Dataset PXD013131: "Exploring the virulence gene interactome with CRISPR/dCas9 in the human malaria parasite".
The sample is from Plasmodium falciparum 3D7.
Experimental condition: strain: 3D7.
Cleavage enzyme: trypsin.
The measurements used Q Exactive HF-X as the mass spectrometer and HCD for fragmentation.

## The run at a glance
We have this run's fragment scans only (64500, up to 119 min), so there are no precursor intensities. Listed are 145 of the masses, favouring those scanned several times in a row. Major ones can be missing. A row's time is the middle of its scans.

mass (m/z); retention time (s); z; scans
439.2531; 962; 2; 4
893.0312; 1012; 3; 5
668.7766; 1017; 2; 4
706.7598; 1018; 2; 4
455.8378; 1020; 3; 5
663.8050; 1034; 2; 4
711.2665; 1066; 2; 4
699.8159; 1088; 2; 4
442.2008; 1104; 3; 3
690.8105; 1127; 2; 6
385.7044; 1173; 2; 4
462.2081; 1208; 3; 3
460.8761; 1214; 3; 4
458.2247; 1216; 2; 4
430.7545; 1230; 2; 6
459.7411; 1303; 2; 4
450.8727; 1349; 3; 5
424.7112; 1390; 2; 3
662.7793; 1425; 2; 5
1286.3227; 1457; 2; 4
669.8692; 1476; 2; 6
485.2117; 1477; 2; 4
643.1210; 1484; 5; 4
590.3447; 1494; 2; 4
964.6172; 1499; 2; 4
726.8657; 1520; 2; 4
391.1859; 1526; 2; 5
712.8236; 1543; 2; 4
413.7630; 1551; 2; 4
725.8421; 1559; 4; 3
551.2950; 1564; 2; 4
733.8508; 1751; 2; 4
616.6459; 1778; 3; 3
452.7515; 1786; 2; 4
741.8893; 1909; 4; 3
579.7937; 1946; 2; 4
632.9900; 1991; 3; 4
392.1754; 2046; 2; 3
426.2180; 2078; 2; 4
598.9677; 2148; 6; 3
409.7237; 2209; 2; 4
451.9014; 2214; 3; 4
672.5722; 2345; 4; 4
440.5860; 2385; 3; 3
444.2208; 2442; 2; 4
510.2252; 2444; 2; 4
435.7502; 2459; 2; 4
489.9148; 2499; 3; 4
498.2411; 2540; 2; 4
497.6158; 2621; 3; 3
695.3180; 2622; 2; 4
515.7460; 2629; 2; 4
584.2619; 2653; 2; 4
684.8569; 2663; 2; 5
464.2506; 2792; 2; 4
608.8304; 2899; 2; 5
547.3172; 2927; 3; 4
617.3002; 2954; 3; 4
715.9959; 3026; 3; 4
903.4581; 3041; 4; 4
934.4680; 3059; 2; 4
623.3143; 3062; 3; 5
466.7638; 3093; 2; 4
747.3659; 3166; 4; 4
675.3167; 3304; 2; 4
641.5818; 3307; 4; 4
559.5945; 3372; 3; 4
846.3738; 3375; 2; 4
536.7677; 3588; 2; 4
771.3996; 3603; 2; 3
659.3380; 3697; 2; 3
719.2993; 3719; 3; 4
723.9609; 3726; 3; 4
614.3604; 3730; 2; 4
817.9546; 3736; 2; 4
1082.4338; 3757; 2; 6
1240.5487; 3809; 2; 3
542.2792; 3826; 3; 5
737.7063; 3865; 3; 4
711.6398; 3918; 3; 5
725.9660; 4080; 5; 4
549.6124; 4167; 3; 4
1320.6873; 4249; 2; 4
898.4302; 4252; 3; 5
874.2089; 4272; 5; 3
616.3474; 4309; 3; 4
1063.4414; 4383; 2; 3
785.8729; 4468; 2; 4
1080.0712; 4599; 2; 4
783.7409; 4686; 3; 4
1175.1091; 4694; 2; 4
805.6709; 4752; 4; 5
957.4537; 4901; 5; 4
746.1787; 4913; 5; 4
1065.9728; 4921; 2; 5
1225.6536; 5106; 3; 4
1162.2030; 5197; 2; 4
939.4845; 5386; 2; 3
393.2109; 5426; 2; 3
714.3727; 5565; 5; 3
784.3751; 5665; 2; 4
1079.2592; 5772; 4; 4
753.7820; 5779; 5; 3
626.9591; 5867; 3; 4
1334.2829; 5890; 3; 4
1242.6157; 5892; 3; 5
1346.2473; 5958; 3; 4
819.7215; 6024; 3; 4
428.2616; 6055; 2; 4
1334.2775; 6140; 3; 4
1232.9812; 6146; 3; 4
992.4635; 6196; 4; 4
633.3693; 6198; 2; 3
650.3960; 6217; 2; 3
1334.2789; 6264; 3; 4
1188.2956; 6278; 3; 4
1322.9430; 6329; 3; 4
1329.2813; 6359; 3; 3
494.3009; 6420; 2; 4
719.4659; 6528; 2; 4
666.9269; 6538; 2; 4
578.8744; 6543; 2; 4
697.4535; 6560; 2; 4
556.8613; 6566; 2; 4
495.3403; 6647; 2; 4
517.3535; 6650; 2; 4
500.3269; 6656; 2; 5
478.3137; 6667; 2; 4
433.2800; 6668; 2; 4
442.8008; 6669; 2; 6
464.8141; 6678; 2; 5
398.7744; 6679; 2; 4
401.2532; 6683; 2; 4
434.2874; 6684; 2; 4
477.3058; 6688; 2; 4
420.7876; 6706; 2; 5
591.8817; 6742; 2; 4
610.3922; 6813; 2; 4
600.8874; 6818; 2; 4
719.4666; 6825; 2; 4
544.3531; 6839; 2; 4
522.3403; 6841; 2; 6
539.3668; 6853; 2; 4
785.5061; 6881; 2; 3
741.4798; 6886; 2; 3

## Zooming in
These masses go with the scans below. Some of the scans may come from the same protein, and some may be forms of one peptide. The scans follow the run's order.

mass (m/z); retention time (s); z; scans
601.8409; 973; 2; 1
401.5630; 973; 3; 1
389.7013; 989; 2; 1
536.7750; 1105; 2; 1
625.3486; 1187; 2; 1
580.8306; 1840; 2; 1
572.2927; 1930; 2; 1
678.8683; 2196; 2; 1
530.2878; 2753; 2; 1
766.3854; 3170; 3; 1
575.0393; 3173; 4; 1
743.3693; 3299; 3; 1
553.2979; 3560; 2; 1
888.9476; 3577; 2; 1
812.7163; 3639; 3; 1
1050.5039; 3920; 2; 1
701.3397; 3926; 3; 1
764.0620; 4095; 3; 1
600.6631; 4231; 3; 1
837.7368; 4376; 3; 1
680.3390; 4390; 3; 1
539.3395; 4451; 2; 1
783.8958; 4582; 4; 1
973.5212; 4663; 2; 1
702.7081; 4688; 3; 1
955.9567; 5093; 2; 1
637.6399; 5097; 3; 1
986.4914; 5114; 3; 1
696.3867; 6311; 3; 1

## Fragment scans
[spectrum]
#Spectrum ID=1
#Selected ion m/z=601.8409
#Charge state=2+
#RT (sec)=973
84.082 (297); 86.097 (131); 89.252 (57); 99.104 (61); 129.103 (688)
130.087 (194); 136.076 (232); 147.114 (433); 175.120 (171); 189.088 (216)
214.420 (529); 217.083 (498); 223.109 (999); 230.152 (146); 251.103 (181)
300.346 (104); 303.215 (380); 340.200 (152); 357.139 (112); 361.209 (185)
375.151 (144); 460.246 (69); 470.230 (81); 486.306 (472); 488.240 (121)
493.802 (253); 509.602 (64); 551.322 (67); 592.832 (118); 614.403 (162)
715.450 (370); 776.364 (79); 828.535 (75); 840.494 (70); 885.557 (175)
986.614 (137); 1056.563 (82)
Ranked matches:
1. TDTGLTKPNKK	very strong, 99%
Protein: Spermidine synthase (PF3D7_1129000, Q8II73)
Ions assigned: 147.114 [y1] | 486.306 [y4] | 614.403 [y5] | 715.450 [y6] | 828.535 [y7] | 885.557 [y8] | 986.614 [y9] | 493.802 [y9²⁺] | 551.322 [y10²⁺] | 217.083 [b2] | 375.151 [b4] | 488.240 [b5] | 1056.563 [b10] | 129.103 [y1-H2O] | 130.087 [y1-NH3] | 357.139 [b4-H2O] | 470.230 [b5-H2O] | 189.088 [a2] | 460.246 [a5] | 592.832 [p-H2O²⁺] | 230.152 [int(TK)] | 340.200 [int(KPN)] | 84.082 [imm(K-NH3)] | 86.097 [imm(L/I)]

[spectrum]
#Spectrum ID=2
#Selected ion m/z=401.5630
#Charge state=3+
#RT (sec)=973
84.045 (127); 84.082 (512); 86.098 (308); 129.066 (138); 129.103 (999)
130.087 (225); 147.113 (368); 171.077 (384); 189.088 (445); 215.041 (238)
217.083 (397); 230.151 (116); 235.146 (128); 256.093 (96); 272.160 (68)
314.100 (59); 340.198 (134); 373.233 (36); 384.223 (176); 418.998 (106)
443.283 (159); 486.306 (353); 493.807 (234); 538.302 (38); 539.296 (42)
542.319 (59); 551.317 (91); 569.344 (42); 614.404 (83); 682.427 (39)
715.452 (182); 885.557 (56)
Same neutral mass as scan 1, in a different charge state and at about the same time. The peaks in common include that scan's b2, y1, y4, y5, y6, y8, y9²⁺ and y10²⁺.
Ranked matches:
1. TDTGLTKPNKK	very strong, 99%
Protein: Spermidine synthase (PF3D7_1129000, Q8II73)
Ions assigned: 147.113 [y1] | 486.306 [y4] | 614.404 [y5] | 715.452 [y6] | 885.557 [y8] | 443.283 [y8²⁺] | 493.807 [y9²⁺] | 551.317 [y10²⁺] | 217.083 [b2] | 129.103 [y1-H2O] | 130.087 [y1-NH3] | 235.146 [y4-NH3²⁺] | 542.319 [y10-H2O²⁺] | 189.088 [a2] | 230.151 [int(TK)] | 272.160 [int(TGL)] | 340.198 [int(KPN)] | 84.082 [imm(K-NH3)] | 86.098 [imm(L/I)]

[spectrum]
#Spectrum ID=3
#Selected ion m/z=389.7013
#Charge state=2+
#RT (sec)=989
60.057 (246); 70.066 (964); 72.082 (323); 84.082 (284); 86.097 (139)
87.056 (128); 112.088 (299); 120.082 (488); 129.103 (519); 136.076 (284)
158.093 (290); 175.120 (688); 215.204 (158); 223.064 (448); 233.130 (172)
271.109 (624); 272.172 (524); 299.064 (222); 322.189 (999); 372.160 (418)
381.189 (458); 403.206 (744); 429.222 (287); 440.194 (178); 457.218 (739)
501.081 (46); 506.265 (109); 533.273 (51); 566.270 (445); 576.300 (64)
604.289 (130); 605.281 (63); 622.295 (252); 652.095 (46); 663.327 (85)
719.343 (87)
Ranked matches:
1. RGGGEFR	strong, 85%
Protein: Single-strand telomeric DNA-binding protein GBP2, putative (PF3D7_1006800, Q8IJX3)
Ions assigned: 175.120 [y1] | 322.189 [y2] | 622.295 [y6] | 457.218 [b5] | 604.289 [b6] | 158.093 [y1-NH3] | 440.194 [b5-NH3] | 429.222 [a5] | 381.189 [p-NH3²⁺] | 112.088 [imm(R-NH3)] | 120.082 [imm(F)]

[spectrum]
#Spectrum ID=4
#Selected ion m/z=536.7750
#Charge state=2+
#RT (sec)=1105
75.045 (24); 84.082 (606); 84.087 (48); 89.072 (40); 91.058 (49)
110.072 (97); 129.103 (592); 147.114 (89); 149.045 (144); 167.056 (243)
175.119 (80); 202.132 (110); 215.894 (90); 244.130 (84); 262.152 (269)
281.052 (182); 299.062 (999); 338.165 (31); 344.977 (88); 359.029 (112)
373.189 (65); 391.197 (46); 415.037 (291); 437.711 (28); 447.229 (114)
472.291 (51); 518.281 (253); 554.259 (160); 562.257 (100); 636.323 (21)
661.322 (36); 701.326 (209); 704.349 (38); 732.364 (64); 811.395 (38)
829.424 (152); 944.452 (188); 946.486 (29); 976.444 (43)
Ranked matches:
1. KDKFYESR	very strong, 99%
Protein: Single-strand telomeric DNA-binding protein GBP2, putative (PF3D7_1006800, Q8IJX3)
Ions assigned: 175.119 [y1] | 262.152 [y2] | 391.197 [y3] | 554.259 [y4] | 701.326 [y5] | 829.424 [y6] | 944.452 [y7] | 244.130 [b2] | 811.395 [b6] | 373.189 [y3-H2O] | 84.082 [imm(K-NH3)]

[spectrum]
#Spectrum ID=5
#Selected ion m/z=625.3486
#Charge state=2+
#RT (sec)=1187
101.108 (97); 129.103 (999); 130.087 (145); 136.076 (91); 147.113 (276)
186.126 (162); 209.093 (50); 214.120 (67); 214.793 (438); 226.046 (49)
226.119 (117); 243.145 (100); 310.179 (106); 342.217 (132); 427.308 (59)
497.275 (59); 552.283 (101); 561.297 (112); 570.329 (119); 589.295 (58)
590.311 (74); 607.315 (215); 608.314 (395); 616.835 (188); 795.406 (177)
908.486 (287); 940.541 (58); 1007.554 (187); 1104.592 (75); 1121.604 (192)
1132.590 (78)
Ranked matches:
1. KNVLDKNQYK	very strong, 99%
Protein: Lysine-rich membrane-associated PHISTb protein (PF3D7_0532400, Q8I3F0)
Ions assigned: 147.113 [y1] | 310.179 [y2] | 552.283 [y4] | 795.406 [y6] | 908.486 [y7] | 1007.554 [y8] | 1121.604 [y9] | 561.297 [y9²⁺] | 243.145 [b2] | 342.217 [b3] | 570.329 [b5] | 940.541 [b8] | 129.103 [y1-H2O] | 130.087 [y1-NH3] | 1104.592 [y9-NH3] | 226.119 [b2-NH3] | 101.108 [a1] | 616.835 [p-NH3²⁺] | 186.126 [int(NV-CO)] | 214.120 [int(NV)] | 136.076 [imm(Y)]

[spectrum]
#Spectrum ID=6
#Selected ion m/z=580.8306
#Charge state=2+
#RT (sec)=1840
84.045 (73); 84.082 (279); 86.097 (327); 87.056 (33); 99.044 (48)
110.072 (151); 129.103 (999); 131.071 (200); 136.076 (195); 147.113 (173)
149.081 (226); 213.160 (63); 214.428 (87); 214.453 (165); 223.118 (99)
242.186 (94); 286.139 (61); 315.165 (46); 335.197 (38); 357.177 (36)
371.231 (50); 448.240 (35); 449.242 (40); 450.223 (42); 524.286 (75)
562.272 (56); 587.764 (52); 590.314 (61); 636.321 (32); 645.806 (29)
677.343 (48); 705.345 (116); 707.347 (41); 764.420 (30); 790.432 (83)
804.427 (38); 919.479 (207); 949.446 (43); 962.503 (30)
Ranked matches:
1. LKELNIDTSK	very strong, 99%
Protein: protein disulfide-isomerase (PF3D7_1134100, Q8II23)
Ions assigned: 147.113 [y1] | 335.197 [y3] | 450.223 [y4] | 677.343 [y6] | 790.432 [y7] | 919.479 [y8] | 524.286 [y9²⁺] | 242.186 [b2] | 371.231 [b3] | 129.103 [y1-H2O] | 357.177 [int(ELN)] | 84.045 [imm(E-H2O)] | 84.082 [imm(K-NH3)] | 86.097 [imm(L/I)] | 87.056 [imm(N)]

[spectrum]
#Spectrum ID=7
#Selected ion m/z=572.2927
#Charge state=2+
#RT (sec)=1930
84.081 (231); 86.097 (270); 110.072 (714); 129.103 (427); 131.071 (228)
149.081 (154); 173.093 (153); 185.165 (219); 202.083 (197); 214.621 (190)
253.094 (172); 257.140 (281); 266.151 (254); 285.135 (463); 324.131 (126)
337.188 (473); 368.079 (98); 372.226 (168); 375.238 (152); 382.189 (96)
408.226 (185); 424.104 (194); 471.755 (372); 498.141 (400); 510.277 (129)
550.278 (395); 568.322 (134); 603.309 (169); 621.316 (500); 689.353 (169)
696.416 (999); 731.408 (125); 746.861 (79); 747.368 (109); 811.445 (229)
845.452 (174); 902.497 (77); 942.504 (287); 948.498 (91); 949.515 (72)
Ranked matches:
1. SNPNNEISLR	moderate, 70%
Protein: Lysine-rich membrane-associated PHISTb protein (PF3D7_0532400, Q8I3F0), if the peptide is right
Ions assigned: 375.238 [y3] | 731.408 [y6] | 845.452 [y7] | 942.504 [y8] | 471.755 [y8²⁺] | 202.083 [b2] | 86.097 [imm(L/I)]
Likely also present: HFPPAAATDTAADAHDPARPGAK/4 at m/z 572.03, with 285.135 [b2] | 372.226 [y4] | 382.189 [b3] | 550.278 [b5] | 621.316 [b6] | 696.416 [y7] | 811.445 [y8] | 948.498 [y9]

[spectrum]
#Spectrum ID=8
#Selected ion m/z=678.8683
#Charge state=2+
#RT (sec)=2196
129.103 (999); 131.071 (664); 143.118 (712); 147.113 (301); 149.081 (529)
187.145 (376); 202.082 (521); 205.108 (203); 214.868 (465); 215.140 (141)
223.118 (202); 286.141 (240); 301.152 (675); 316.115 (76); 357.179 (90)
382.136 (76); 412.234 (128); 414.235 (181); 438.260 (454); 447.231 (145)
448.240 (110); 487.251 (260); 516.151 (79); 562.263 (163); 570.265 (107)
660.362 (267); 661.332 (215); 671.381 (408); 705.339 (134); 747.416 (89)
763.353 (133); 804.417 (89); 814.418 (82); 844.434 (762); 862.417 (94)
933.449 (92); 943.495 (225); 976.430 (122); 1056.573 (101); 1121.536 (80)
Ranked matches:
1. SNVLVPSTFHQK	very strong, 99%
Protein: Uncharacterized protein (PF3D7_0706500, C0H4L6)
Ions assigned: 147.113 [y1] | 412.234 [y3] | 844.434 [y7] | 943.495 [y8] | 1056.573 [y9] | 202.082 [b2] | 301.152 [b3] | 414.235 [b4] | 129.103 [y1-H2O] | 286.141 [int(PST)] | 570.265 [int(PSTFH)]

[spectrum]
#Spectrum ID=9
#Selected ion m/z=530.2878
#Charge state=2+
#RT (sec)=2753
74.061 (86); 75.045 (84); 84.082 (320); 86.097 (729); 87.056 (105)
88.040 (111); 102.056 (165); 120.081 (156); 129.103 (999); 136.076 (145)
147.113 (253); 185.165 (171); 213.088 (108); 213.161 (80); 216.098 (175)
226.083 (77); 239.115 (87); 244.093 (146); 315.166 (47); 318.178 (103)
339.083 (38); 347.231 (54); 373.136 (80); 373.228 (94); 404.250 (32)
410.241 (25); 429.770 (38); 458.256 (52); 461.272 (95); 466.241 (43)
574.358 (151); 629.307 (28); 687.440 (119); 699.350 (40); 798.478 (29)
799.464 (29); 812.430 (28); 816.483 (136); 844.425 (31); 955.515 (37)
Ranked matches:
1. ENEINLLSK	very strong, 98%
Protein: Uncharacterized protein (PF3D7_1207000, Q8I5X5)
Ions assigned: 147.113 [y1] | 347.231 [y3] | 574.358 [y5] | 687.440 [y6] | 816.483 [y7] | 244.093 [b2] | 373.136 [b3] | 129.103 [y1-H2O] | 798.478 [y7-H2O] | 799.464 [y7-NH3] | 226.083 [b2-H2O] | 102.056 [a1] | 216.098 [a2] | 84.082 [imm(K-NH3)] | 86.097 [imm(L/I)] | 87.056 [imm(N)]

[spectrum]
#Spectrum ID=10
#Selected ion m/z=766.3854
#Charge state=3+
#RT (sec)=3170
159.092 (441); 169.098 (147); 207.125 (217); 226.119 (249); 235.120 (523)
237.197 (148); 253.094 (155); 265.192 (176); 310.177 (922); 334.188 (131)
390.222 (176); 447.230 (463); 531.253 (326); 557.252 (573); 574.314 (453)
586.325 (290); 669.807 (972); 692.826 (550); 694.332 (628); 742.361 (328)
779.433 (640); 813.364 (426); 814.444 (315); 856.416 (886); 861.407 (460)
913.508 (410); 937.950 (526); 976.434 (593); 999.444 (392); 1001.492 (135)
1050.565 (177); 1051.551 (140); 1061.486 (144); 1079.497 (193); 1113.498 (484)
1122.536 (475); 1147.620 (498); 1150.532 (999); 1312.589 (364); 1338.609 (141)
Ranked matches:
1. RPNYYPSNSAPHVIDYIYK	very strong, 99%
Protein: Lysine-rich membrane-associated PHISTb protein (PF3D7_0532400, Q8I3F0)
Ions assigned: 310.177 [y2] | 586.325 [y4] | 814.444 [y6] | 913.508 [y7] | 1050.565 [y8] | 1147.620 [y9] | 574.314 [y9²⁺] | 694.332 [b5] | 1079.497 [b9] | 1150.532 [b10] | 692.826 [b12²⁺] | 742.361 [b13²⁺] | 856.416 [b15²⁺] | 937.950 [b16²⁺] | 1061.486 [b9-H2O] | 1122.536 [a10] | 169.098 [int(AP)] | 207.125 [int(PH-CO)] | 235.120 [int(PH)] | 334.188 [int(PHV)]

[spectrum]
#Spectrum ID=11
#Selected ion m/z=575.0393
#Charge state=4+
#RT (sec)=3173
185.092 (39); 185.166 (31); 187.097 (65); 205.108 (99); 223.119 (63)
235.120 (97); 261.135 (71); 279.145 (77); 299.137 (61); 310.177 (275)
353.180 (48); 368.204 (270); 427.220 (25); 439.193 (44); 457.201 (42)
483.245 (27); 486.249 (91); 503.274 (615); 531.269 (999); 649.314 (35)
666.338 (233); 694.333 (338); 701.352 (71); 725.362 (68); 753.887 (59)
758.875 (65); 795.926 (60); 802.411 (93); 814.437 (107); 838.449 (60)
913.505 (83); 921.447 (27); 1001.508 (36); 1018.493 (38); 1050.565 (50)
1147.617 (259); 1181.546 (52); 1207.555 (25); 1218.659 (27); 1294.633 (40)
The same neutral mass as scan 10, in a different charge state and at about the same time. The peaks in common include scan 10's b5, y2, y6, y7, y8 and y9.
Ranked matches:
1. RPNYYPSNSAPHVIDYIYK	very strong, 99%
Protein: Lysine-rich membrane-associated PHISTb protein (PF3D7_0532400, Q8I3F0)
Ions assigned: 310.177 [y2] | 701.352 [y5] | 814.437 [y6] | 913.505 [y7] | 1050.565 [y8] | 1147.617 [y9] | 1218.659 [y10] | 753.887 [y13²⁺] | 802.411 [y14²⁺] | 483.245 [y16⁴⁺] | 368.204 [b3] | 531.269 [b4] | 694.333 [b5] | 503.274 [a4] | 666.338 [a5] | 185.092 [int(PS)] | 235.120 [int(PH)] | 299.137 [int(PSN)] | 725.362 [int(PHVIDY)]

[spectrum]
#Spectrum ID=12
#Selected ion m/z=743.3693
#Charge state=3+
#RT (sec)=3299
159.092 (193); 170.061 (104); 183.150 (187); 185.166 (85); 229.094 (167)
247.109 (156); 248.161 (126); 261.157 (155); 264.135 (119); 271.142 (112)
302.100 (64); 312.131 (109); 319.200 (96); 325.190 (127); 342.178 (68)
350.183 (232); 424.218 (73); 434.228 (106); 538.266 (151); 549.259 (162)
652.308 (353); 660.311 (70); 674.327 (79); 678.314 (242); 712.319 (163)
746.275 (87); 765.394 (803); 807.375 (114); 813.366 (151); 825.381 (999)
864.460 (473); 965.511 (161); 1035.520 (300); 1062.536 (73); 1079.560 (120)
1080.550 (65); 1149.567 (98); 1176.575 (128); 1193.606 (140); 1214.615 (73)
Ranked matches:
1. KYQEEFPINNTVINNYNK	very strong, 99%
Protein: Lysine-rich membrane-associated PHISTb protein (PF3D7_0532400, Q8I3F0)
Ions assigned: 261.157 [y2] | 424.218 [y3] | 538.266 [y4] | 652.308 [y5] | 765.394 [y6] | 864.460 [y7] | 965.511 [y8] | 1079.560 [y9] | 1193.606 [y10] | 678.314 [b5] | 825.381 [b6] | 1035.520 [b8] | 1149.567 [b9] | 1062.536 [y9-NH3] | 1176.575 [y10-NH3] | 660.311 [b5-H2O] | 807.375 [b6-H2O] | 674.327 [b11-NH3²⁺] | 229.094 [int(NN)] | 325.190 [int(PIN)] | 342.178 [int(INN)]

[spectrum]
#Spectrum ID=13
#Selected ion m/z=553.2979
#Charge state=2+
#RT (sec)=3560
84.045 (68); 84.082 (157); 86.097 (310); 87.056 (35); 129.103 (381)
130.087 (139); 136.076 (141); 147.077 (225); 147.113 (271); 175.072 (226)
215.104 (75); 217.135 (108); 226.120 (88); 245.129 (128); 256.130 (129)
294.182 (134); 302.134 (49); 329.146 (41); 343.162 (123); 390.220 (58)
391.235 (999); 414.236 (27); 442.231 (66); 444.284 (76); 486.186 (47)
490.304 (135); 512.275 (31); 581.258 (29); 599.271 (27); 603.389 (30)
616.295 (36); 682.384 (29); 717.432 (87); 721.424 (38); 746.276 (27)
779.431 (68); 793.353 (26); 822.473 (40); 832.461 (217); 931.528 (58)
Ranked matches:
1. SSVDNLVPFK	very strong, 99%
Protein: protein disulfide-isomerase (PF3D7_1134100, Q8II23)
Ions assigned: 147.113 [y1] | 294.182 [y2] | 391.235 [y3] | 490.304 [y4] | 603.389 [y5] | 717.432 [y6] | 832.461 [y7] | 931.528 [y8] | 175.072 [b2] | 616.295 [b6] | 129.103 [y1-H2O] | 130.087 [y1-NH3] | 256.130 [b3-H2O] | 486.186 [b5-NH3] | 599.271 [b6-NH3] | 147.077 [a2] | 215.104 [int(VD)] | 217.135 [int(PF-CO)] | 245.129 [int(PF)] | 302.134 [int(SVD)] | 329.146 [int(VDN)] | 343.162 [int(DNL)] | 442.231 [int(VDNL)] | 84.082 [imm(K-NH3)] | 86.097 [imm(L/I)] | 87.056 [imm(N)]

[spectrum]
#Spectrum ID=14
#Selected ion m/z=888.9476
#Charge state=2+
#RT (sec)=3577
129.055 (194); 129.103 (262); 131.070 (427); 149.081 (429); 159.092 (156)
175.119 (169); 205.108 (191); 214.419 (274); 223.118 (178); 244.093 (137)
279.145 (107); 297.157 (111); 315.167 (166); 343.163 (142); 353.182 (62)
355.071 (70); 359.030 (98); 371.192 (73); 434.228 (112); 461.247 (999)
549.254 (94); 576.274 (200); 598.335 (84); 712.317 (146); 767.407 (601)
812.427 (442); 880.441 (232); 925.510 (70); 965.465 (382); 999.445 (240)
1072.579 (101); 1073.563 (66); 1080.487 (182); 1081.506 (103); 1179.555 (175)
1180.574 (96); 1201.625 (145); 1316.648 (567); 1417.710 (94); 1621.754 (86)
Ranked matches:
1. AGDVVRVDIFEDTQGR	very strong, 99%
Protein: Single-strand telomeric DNA-binding protein GBP2, putative (PF3D7_1006800, Q8IJX3)
Ions assigned: 175.119 [y1] | 461.247 [y4] | 576.274 [y5] | 965.465 [y8] | 1080.487 [y9] | 1179.555 [y10] | 767.407 [y13²⁺] | 244.093 [b3] | 343.163 [b4] | 598.335 [b6] | 812.427 [b8] | 925.510 [b9] | 1072.579 [b10] | 1201.625 [b11] | 1316.648 [b12] | 1417.710 [b13] | 315.167 [a4] | 880.441 [p-NH3²⁺] | 371.192 [int(GDVV)]

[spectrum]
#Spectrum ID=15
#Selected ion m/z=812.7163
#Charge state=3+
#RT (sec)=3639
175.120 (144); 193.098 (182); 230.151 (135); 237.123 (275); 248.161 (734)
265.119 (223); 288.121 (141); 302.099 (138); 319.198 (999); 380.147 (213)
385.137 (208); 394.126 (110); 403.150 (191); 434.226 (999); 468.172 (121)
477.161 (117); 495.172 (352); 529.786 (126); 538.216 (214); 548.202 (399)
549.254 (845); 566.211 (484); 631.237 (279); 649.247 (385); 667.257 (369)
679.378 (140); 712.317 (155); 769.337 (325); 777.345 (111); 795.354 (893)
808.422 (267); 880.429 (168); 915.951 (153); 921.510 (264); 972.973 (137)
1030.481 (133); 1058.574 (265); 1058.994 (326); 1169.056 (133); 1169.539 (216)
Ranked matches:
1. VGYGDNADEDVDKHIEYLVER	very strong, 99%
Protein: Lysine-rich membrane-associated PHISTb protein (PF3D7_0532400, Q8I3F0)
Ions assigned: 175.120 [y1] | 679.378 [y5] | 808.422 [y6] | 921.510 [y7] | 1058.574 [y8] | 529.786 [y8²⁺] | 880.429 [y14²⁺] | 915.951 [y15²⁺] | 972.973 [y16²⁺] | 1030.481 [y17²⁺] | 1058.994 [y18²⁺] | 1169.056 [y20²⁺]

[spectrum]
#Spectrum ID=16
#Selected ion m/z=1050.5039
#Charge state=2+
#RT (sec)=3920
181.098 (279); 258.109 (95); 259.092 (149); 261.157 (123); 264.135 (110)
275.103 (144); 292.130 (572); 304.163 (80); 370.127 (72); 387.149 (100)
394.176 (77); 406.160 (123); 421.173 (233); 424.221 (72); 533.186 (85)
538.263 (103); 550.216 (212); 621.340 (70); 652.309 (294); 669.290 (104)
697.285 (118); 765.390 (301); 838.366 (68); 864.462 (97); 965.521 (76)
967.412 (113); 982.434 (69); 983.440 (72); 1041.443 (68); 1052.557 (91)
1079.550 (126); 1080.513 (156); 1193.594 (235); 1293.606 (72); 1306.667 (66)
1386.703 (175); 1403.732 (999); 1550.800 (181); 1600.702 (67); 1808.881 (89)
Against scan 12, this peptide measures about 128.09 Da lighter. Shared peaks include scan 12's y2, y3, y4, y5, y6, y7, y9 and y10. Shifted by that mass: scan 12's b5 to 550.216 (b4 here), b6 to 697.285 (b5 here).
Ranked matches:
1. YQEEFPINNTVINNYNK	very strong, 99%
Protein: Lysine-rich membrane-associated PHISTb protein (PF3D7_0532400, Q8I3F0)
Ions assigned: 261.157 [y2] | 424.221 [y3] | 538.263 [y4] | 652.309 [y5] | 765.390 [y6] | 864.462 [y7] | 1079.550 [y9] | 1193.594 [y10] | 1306.667 [y11] | 1403.732 [y12] | 1550.800 [y13] | 1808.881 [y15] | 292.130 [b2] | 421.173 [b3] | 550.216 [b4] | 697.285 [b5] | 1386.703 [y12-NH3] | 275.103 [b2-NH3] | 533.186 [b4-NH3] | 264.135 [a2] | 669.290 [a5] | 258.109 [int(QE)] | 259.092 [int(EE)] | 387.149 [int(QEE)] | 406.160 [int(EEF)]

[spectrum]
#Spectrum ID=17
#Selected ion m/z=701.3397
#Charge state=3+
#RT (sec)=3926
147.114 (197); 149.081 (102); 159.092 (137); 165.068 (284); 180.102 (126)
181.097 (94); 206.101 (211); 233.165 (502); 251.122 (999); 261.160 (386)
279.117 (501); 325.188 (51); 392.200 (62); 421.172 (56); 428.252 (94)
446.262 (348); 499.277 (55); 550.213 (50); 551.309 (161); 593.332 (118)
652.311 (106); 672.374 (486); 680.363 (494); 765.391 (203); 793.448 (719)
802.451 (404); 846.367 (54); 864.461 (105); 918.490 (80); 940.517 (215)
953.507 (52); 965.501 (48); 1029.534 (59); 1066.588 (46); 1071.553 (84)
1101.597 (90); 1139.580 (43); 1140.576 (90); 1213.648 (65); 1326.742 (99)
Ranked matches:
1. YQEEFPINNTVINNYNK at M+2	strong, 85%
Protein: Lysine-rich membrane-associated PHISTb protein (PF3D7_0532400, Q8I3F0)
Ions assigned: 147.114 [y1] | 261.160 [y2] | 652.311 [y5] | 765.391 [y6] | 864.461 [y7] | 965.501 [y8] | 421.172 [b3] | 550.213 [b4]

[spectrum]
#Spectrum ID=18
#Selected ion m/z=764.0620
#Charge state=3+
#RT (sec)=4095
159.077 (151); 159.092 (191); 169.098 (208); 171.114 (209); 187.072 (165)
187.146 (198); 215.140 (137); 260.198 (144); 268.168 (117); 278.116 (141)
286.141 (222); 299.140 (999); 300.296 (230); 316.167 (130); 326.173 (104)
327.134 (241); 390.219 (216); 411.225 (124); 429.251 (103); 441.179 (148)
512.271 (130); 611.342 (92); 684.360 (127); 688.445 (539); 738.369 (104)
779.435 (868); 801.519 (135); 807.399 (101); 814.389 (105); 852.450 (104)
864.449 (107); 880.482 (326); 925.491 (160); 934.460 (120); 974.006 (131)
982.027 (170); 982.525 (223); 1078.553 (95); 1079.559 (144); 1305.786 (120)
Ranked matches:
1. YYNYENHSAAFKLPAFLLK at M+1	strong, 90%
Protein: Spermidine synthase (PF3D7_1129000, Q8II73)
Ions assigned: 260.198 [y2] | 187.146 [y3²⁺] | 688.445 [y6] | 801.519 [y7] | 1305.786 [y12] | 982.027 [y17²⁺] | 327.134 [b2] | 441.179 [b3] | 299.140 [a2] | 316.167 [int(PAF)] | 429.251 [int(LPAF)] | 982.525 [y17²⁺ iso1]

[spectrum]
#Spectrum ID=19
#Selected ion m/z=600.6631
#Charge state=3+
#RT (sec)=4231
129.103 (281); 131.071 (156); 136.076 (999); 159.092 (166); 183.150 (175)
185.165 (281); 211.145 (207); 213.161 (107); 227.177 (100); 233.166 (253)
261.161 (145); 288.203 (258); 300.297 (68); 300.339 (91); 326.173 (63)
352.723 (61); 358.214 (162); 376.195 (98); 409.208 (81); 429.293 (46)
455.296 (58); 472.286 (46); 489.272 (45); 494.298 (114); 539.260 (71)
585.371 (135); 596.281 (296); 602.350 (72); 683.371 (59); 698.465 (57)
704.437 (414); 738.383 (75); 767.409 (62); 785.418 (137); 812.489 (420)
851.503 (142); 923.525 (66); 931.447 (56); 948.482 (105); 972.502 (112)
Ranked matches:
1. KLNVENSYFPLFVTK at M+1	strong, 90%
Protein: Proline--tRNA ligase (proRS, Q8I5R7)
Ions assigned: 494.298 [y4] | 704.437 [y6] | 352.723 [y6²⁺] | 851.503 [y7] | 455.296 [b4] | 785.418 [b7] | 948.482 [b8] | 129.103 [y1-H2O] | 767.409 [b7-H2O] | 931.447 [b8-NH3] | 358.214 [int(FPL)] | 136.076 [imm(Y)]

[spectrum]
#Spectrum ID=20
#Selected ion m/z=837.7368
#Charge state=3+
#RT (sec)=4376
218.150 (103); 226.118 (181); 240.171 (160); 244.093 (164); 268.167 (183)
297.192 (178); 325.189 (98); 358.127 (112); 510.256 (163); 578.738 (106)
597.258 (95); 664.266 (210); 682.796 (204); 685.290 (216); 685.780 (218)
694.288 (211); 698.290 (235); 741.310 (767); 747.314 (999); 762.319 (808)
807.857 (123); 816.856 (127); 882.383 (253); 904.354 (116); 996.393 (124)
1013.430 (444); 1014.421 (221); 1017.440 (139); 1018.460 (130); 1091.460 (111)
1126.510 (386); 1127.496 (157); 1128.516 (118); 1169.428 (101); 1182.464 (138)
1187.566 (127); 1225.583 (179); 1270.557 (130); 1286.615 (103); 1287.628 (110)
Ranked matches:
1. NEDNSSKELIGVVIMENEYEAK	strong, 90%
Protein: Single-strand telomeric DNA-binding protein GBP2, putative (PF3D7_1006800, Q8IJX3)
Ions assigned: 218.150 [y2] | 510.256 [y4] | 882.383 [y7] | 1013.430 [y8] | 1126.510 [y9] | 1225.583 [y10] | 244.093 [b2] | 904.354 [b8] | 1017.440 [b9] | 1187.566 [b11] | 1286.615 [b12] | 996.393 [y8-NH3] | 1287.628 [b12 iso1]

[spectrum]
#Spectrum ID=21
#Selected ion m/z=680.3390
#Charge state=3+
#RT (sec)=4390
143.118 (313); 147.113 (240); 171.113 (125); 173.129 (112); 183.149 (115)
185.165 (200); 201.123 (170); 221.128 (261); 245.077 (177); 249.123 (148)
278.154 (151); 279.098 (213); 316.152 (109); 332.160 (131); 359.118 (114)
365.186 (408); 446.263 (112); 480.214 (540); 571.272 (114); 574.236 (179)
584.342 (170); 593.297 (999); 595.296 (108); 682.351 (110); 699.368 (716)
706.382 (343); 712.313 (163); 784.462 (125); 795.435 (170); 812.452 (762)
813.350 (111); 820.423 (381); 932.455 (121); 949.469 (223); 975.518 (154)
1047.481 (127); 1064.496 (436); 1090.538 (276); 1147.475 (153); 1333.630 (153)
Ranked matches:
1. KIDNLDLYDENIIDSMK	very strong, 99%
Protein: Lysine-rich membrane-associated PHISTb protein (PF3D7_0532400, Q8I3F0)
Ions assigned: 147.113 [y1] | 278.154 [y2] | 365.186 [y3] | 480.214 [y4] | 593.297 [y5] | 706.382 [y6] | 820.423 [y7] | 949.469 [y8] | 1064.496 [y9] | 584.342 [b5] | 699.368 [b6] | 812.452 [b7] | 975.518 [b8] | 1090.538 [b9] | 1333.630 [b11] | 784.462 [a7] | 245.077 [int(DE)] | 279.098 [int(YD)] | 316.152 [int(IDS)] | 359.118 [int(DEN)]

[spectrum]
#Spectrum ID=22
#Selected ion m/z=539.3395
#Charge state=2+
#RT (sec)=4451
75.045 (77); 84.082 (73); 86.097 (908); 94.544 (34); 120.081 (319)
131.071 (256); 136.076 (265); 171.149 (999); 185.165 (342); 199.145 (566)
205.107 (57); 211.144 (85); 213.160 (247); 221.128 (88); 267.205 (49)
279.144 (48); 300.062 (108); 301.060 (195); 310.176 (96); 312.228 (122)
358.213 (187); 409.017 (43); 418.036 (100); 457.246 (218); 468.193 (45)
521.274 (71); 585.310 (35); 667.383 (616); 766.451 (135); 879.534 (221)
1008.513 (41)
Ranked matches:
1. VVIVPIFYK	very strong, 99%
Protein: Proline--tRNA ligase (proRS, Q8I5R7)
Ions assigned: 310.176 [y2] | 457.246 [y3] | 667.383 [y5] | 766.451 [y6] | 879.534 [y7] | 199.145 [b2] | 312.228 [b3] | 171.149 [a2] | 185.165 [int(VI-CO)] | 211.144 [int(PI)] | 213.160 [int(VI)] | 358.213 [int(PIF)] | 521.274 [int(PIFY)] | 84.082 [imm(K-NH3)] | 86.097 [imm(L/I)] | 120.081 [imm(F)] | 136.076 [imm(Y)]

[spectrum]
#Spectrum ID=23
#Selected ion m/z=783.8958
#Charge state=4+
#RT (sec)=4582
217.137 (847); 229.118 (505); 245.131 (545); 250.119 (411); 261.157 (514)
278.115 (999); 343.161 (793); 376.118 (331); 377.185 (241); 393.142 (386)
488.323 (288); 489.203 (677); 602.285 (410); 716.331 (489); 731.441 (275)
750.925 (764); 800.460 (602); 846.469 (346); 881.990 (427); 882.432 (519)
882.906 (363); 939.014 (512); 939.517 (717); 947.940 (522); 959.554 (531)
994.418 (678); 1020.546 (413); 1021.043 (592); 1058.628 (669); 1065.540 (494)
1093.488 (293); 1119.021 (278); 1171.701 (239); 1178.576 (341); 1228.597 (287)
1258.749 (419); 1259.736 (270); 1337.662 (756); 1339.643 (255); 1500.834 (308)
Ranked matches:
1. IMEDINYDVYNYVNQSIVIDKDKVNK	very strong, 99%
Protein: ATP-dependent protease ATPase subunit ClpY (PF3D7_0907400, Q8I377)
Ions assigned: 261.157 [y2] | 488.323 [y4] | 731.441 [y6] | 846.469 [y7] | 959.554 [y8] | 1058.628 [y9] | 1171.701 [y10] | 1258.749 [y11] | 1500.834 [y13] | 750.925 [y13²⁺] | 800.460 [y14²⁺] | 881.990 [y15²⁺] | 939.014 [y16²⁺] | 1020.546 [y17²⁺] | 245.131 [b2] | 489.203 [b4] | 602.285 [b5] | 716.331 [b6] | 994.418 [b8] | 1093.488 [b9] | 217.137 [a2] | 229.118 [int(DI)] | 250.119 [int(NY-CO)] | 278.115 [int(NY)] | 343.161 [int(DIN)] | 376.118 [int(MED)] | 377.185 [int(VYN)] | 393.142 [int(NYD)] | 939.517 [y16²⁺ iso1] | 1021.043 [y17²⁺ iso1]

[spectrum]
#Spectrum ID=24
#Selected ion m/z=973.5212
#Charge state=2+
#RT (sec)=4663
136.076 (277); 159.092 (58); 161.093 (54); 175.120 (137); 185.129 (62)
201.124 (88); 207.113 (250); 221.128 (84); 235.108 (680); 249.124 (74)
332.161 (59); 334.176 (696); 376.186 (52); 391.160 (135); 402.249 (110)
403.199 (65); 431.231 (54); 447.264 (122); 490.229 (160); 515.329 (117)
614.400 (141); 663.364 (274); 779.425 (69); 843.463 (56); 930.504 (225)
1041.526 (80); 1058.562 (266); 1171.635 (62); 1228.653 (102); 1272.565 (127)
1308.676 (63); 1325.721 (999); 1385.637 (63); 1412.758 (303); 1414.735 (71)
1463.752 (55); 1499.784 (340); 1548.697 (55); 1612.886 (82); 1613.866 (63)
Ranked matches:
1. SFVLSSPGIQSNDVLNIR	very strong, 99%
Protein: Uncharacterized protein (PF3D7_0706500, C0H4L6)
Ions assigned: 175.120 [y1] | 402.249 [y3] | 515.329 [y4] | 614.400 [y5] | 843.463 [y7] | 930.504 [y8] | 1058.562 [y9] | 1171.635 [y10] | 1228.653 [y11] | 1325.721 [y12] | 663.364 [y12²⁺] | 1412.758 [y13] | 1499.784 [y14] | 1612.886 [y15] | 235.108 [b2] | 334.176 [b3] | 447.264 [b4] | 1041.526 [y9-NH3] | 1308.676 [y12-NH3] | 207.113 [a2] | 201.124 [int(LS)]

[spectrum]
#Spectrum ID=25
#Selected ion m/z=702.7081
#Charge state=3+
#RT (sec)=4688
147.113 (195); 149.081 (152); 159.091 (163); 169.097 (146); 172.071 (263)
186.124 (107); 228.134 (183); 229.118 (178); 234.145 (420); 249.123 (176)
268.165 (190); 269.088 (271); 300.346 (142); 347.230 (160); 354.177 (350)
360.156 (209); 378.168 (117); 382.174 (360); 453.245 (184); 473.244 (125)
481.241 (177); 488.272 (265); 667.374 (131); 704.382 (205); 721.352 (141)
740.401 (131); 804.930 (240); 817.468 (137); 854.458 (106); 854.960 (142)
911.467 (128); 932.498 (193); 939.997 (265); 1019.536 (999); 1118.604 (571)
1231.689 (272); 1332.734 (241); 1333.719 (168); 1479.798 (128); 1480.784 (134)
Ranked matches:
1. GGIGNVEFTLVSDINKDISK	very strong, 99%
Protein: Thioredoxin peroxidase 2 (tpx2, Q9BKL4)
Ions assigned: 147.113 [y1] | 234.145 [y2] | 347.230 [y3] | 704.382 [y6] | 817.468 [y7] | 932.498 [y8] | 1019.536 [y9] | 1118.604 [y10] | 1231.689 [y11] | 1332.734 [y12] | 1479.798 [y13] | 740.401 [y13²⁺] | 804.930 [y14²⁺] | 854.458 [y15²⁺] | 911.467 [y16²⁺] | 939.997 [y17²⁺] | 228.134 [b3] | 382.174 [b5-NH3] | 481.241 [b6-NH3] | 172.071 [int(GN)] | 229.118 [int(VE)] | 249.123 [int(FT)] | 360.156 [int(EFT-H2O)] | 378.168 [int(EFT)] | 854.960 [y15²⁺ iso1]

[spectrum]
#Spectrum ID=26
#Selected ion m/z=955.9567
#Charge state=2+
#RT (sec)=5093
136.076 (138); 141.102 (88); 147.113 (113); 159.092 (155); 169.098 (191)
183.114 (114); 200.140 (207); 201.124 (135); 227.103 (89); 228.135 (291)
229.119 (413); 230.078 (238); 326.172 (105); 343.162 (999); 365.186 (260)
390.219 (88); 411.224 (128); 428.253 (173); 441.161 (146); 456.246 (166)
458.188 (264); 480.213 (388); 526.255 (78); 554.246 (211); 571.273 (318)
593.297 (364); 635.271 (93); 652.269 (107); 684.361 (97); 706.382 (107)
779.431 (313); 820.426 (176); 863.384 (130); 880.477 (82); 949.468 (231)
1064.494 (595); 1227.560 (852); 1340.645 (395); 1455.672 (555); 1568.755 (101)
Relative to scan 21, this peptide measures about 128.10 Da lighter. The peaks in common include scan 21's y1, y3, y4, y5, y6, y7, y8 and y9. Shifted by that mass: that scan's b5 to 456.246 (b4 here), b6 to 571.273 (b5 here), b7 to 684.361 (b6 here).
Ranked matches:
1. IDNLDLYDENIIDSMK	very strong, 99%
Protein: Lysine-rich membrane-associated PHISTb protein (PF3D7_0532400, Q8I3F0)
Ions assigned: 147.113 [y1] | 365.186 [y3] | 480.213 [y4] | 593.297 [y5] | 706.382 [y6] | 820.426 [y7] | 949.468 [y8] | 1064.494 [y9] | 1227.560 [y10] | 1340.645 [y11] | 1455.672 [y12] | 1568.755 [y13] | 229.119 [b2] | 343.162 [b3] | 456.246 [b4] | 571.273 [b5] | 684.361 [b6] | 554.246 [b5-NH3] | 201.124 [a2] | 428.253 [a4] | 200.140 [int(NL-CO)] | 228.135 [int(NL)] | 230.078 [int(DN)] | 458.188 [int(DNLD)] | 136.076 [imm(Y)]

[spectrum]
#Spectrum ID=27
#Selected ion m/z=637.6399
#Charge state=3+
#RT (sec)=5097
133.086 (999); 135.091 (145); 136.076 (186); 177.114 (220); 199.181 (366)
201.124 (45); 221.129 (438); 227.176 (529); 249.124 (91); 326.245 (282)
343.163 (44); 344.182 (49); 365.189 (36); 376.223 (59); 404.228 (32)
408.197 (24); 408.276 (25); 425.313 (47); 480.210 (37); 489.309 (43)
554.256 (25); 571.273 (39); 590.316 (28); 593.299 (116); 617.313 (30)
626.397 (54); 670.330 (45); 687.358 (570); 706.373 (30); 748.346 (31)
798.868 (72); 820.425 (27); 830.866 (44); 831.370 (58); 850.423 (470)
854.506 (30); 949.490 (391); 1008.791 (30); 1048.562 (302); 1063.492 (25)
The same neutral mass as scan 26, in a different charge state and at about the same time. The peaks in common include that scan's b3, b5, y3, y4, y5, y6 and y7.
Ranked matches:
1. IDNLDLYDENIIDSMK	strong, 90%
Protein: Lysine-rich membrane-associated PHISTb protein (PF3D7_0532400, Q8I3F0)
Ions assigned: 365.189 [y3] | 480.210 [y4] | 593.299 [y5] | 706.373 [y6] | 820.425 [y7] | 343.163 [b3] | 571.273 [b5] | 554.256 [b5-NH3] | 201.124 [a2] | 136.076 [imm(Y)]
Likely also present: LLVVYPWTQR/2 at m/z 637.87, with 227.176 [b2] | 326.245 [b3] | 404.228 [y3] | 425.313 [b4] | 687.358 [y5] | 850.423 [y6] | 949.490 [y7] | 1048.562 [y8]

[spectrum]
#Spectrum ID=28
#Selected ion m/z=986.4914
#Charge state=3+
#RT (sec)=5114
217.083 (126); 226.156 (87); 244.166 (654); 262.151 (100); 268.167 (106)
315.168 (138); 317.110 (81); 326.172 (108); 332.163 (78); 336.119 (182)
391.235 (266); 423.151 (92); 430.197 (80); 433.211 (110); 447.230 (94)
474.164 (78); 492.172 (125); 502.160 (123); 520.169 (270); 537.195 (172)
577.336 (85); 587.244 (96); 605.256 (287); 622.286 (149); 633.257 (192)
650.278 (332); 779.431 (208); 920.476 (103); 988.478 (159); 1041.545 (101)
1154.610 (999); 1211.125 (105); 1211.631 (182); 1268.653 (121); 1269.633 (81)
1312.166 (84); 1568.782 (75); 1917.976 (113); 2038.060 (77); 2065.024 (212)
Ranked matches:
1. YGDSNLPEEIAIRPTSETIMYSVFPK	strong, 90%
Protein: Proline--tRNA ligase (proRS, Q8I5R7)
Ions assigned: 244.166 [y2] | 391.235 [y3] | 577.336 [y5] | 920.476 [y16²⁺] | 1041.545 [y18²⁺] | 1154.610 [y20²⁺] | 336.119 [b3] | 423.151 [b4] | 537.195 [b5] | 650.278 [b6] | 226.156 [y2-H2O] | 520.169 [b5-NH3] | 633.257 [b6-NH3] | 622.286 [a6] | 217.083 [int(SE)] | 315.168 [int(SNL)] | 317.110 [int(DSN)]

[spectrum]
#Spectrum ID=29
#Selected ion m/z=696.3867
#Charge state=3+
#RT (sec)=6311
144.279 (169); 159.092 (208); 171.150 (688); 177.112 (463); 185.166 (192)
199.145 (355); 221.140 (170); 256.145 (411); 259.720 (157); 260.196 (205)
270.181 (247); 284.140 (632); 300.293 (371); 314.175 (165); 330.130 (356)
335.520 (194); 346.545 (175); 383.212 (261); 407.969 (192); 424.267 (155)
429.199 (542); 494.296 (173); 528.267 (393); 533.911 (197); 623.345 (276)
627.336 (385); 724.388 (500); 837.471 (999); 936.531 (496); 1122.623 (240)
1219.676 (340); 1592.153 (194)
Ranked matches:
1. VVDDVVIGAPWVITESFIK	very strong, 99%
Protein: ethanolamine-phosphate cytidylyltransferase (PF3D7_1347700, Q8IDM2)
Ions assigned: 260.196 [y2] | 494.296 [y4] | 623.345 [y5] | 724.388 [y6] | 837.471 [y7] | 936.531 [y8] | 1122.623 [y9] | 1219.676 [y10] | 199.145 [b2] | 314.175 [b3] | 429.199 [b4] | 528.267 [b5] | 627.336 [b6] | 171.150 [a2] | 256.145 [int(PW-CO)] | 270.181 [int(VIG)] | 284.140 [int(PW)] | 330.130 [int(VDD)] | 159.092 [imm(W)]

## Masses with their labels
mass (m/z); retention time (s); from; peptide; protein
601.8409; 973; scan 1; TDTGLTKPNKK; Spermidine synthase (Q8II73)
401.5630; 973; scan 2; TDTGLTKPNKK; Spermidine synthase (Q8II73)
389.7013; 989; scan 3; RGGGEFR; Single-strand telomeric DNA-binding protein GBP2, putative (Q8IJX3)
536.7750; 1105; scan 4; KDKFYESR; Single-strand telomeric DNA-binding protein GBP2, putative (Q8IJX3)
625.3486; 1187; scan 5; KNVLDKNQYK; Lysine-rich membrane-associated PHISTb protein (Q8I3F0)
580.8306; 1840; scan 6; LKELNIDTSK; protein disulfide-isomerase (Q8II23)
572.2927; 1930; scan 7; SNPNNEISLR (uncertain); Lysine-rich membrane-associated PHISTb protein (Q8I3F0), if the peptide is right
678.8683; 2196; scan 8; SNVLVPSTFHQK; Uncharacterized protein (C0H4L6)
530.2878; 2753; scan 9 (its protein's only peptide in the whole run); ENEINLLSK; Uncharacterized protein (Q8I5X5) (rests on one peptide)
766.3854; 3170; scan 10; RPNYYPSNSAPHVIDYIYK; Lysine-rich membrane-associated PHISTb protein (Q8I3F0)
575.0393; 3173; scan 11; RPNYYPSNSAPHVIDYIYK; Lysine-rich membrane-associated PHISTb protein (Q8I3F0)
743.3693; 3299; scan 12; KYQEEFPINNTVINNYNK; Lysine-rich membrane-associated PHISTb protein (Q8I3F0)
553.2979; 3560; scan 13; SSVDNLVPFK; protein disulfide-isomerase (Q8II23)
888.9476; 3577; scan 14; AGDVVRVDIFEDTQGR; Single-strand telomeric DNA-binding protein GBP2, putative (Q8IJX3)
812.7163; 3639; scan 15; VGYGDNADEDVDKHIEYLVER; Lysine-rich membrane-associated PHISTb protein (Q8I3F0)
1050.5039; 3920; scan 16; YQEEFPINNTVINNYNK; Lysine-rich membrane-associated PHISTb protein (Q8I3F0)
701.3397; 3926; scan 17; YQEEFPINNTVINNYNK at M+2; Lysine-rich membrane-associated PHISTb protein (Q8I3F0)
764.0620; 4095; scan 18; YYNYENHSAAFKLPAFLLK at M+1; Spermidine synthase (Q8II73)
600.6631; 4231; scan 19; KLNVENSYFPLFVTK at M+1; proRS
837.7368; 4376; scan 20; NEDNSSKELIGVVIMENEYEAK; Single-strand telomeric DNA-binding protein GBP2, putative (Q8IJX3)
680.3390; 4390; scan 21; KIDNLDLYDENIIDSMK; Lysine-rich membrane-associated PHISTb protein (Q8I3F0)
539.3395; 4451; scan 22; VVIVPIFYK; proRS
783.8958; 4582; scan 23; IMEDINYDVYNYVNQSIVIDKDKVNK; ATP-dependent protease ATPase subunit ClpY (Q8I377)
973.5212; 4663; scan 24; SFVLSSPGIQSNDVLNIR; Uncharacterized protein (C0H4L6)
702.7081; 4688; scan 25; GGIGNVEFTLVSDINKDISK; tpx2
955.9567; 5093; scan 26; IDNLDLYDENIIDSMK; Lysine-rich membrane-associated PHISTb protein (Q8I3F0)
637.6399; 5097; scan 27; IDNLDLYDENIIDSMK; Lysine-rich membrane-associated PHISTb protein (Q8I3F0)
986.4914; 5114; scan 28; YGDSNLPEEIAIRPTSETIMYSVFPK; proRS
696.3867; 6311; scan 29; VVDDVVIGAPWVITESFIK; ethanolamine-phosphate cytidylyltransferase (Q8IDM2)

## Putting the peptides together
- Scans 1, 2 and 18: 2 peptides of Spermidine synthase (PF3D7_1129000, Q8II73). These scans cover residues 277-287 and 298-316 of its 321 residues.
- Scans 3, 4, 14 and 20: 4 peptides of Single-strand telomeric DNA-binding protein GBP2, putative (PF3D7_1006800, Q8IJX3). These scans cover residues 35-50, 105-112, 139-145 and 201-222 of its 246 residues.
- Scans 5, 10, 11, 12, 15, 16, 17, 21, 26 and 27: 7 peptides of Lysine-rich membrane-associated PHISTb protein (PF3D7_0532400, Q8I3F0). These scans cover residues 168-184, 207-224, 255-264 and 332-371 of its 528 residues. Scan 7 may belong here too.
- Scans 6 and 13: 2 peptides of protein disulfide-isomerase (PF3D7_1134100, Q8II23). These scans cover residues 141-150 and 395-404 of its 423 residues.
- Scans 8 and 24: 2 peptides of Uncharacterized protein (PF3D7_0706500, C0H4L6). These scans cover residues 205-216 and 937-954 of its 1706 residues.
- Scans 19, 22 and 28: 3 peptides of Proline--tRNA ligase (proRS, Q8I5R7). These scans cover residues 308-322, 345-370 and 540-548 of its 746 residues.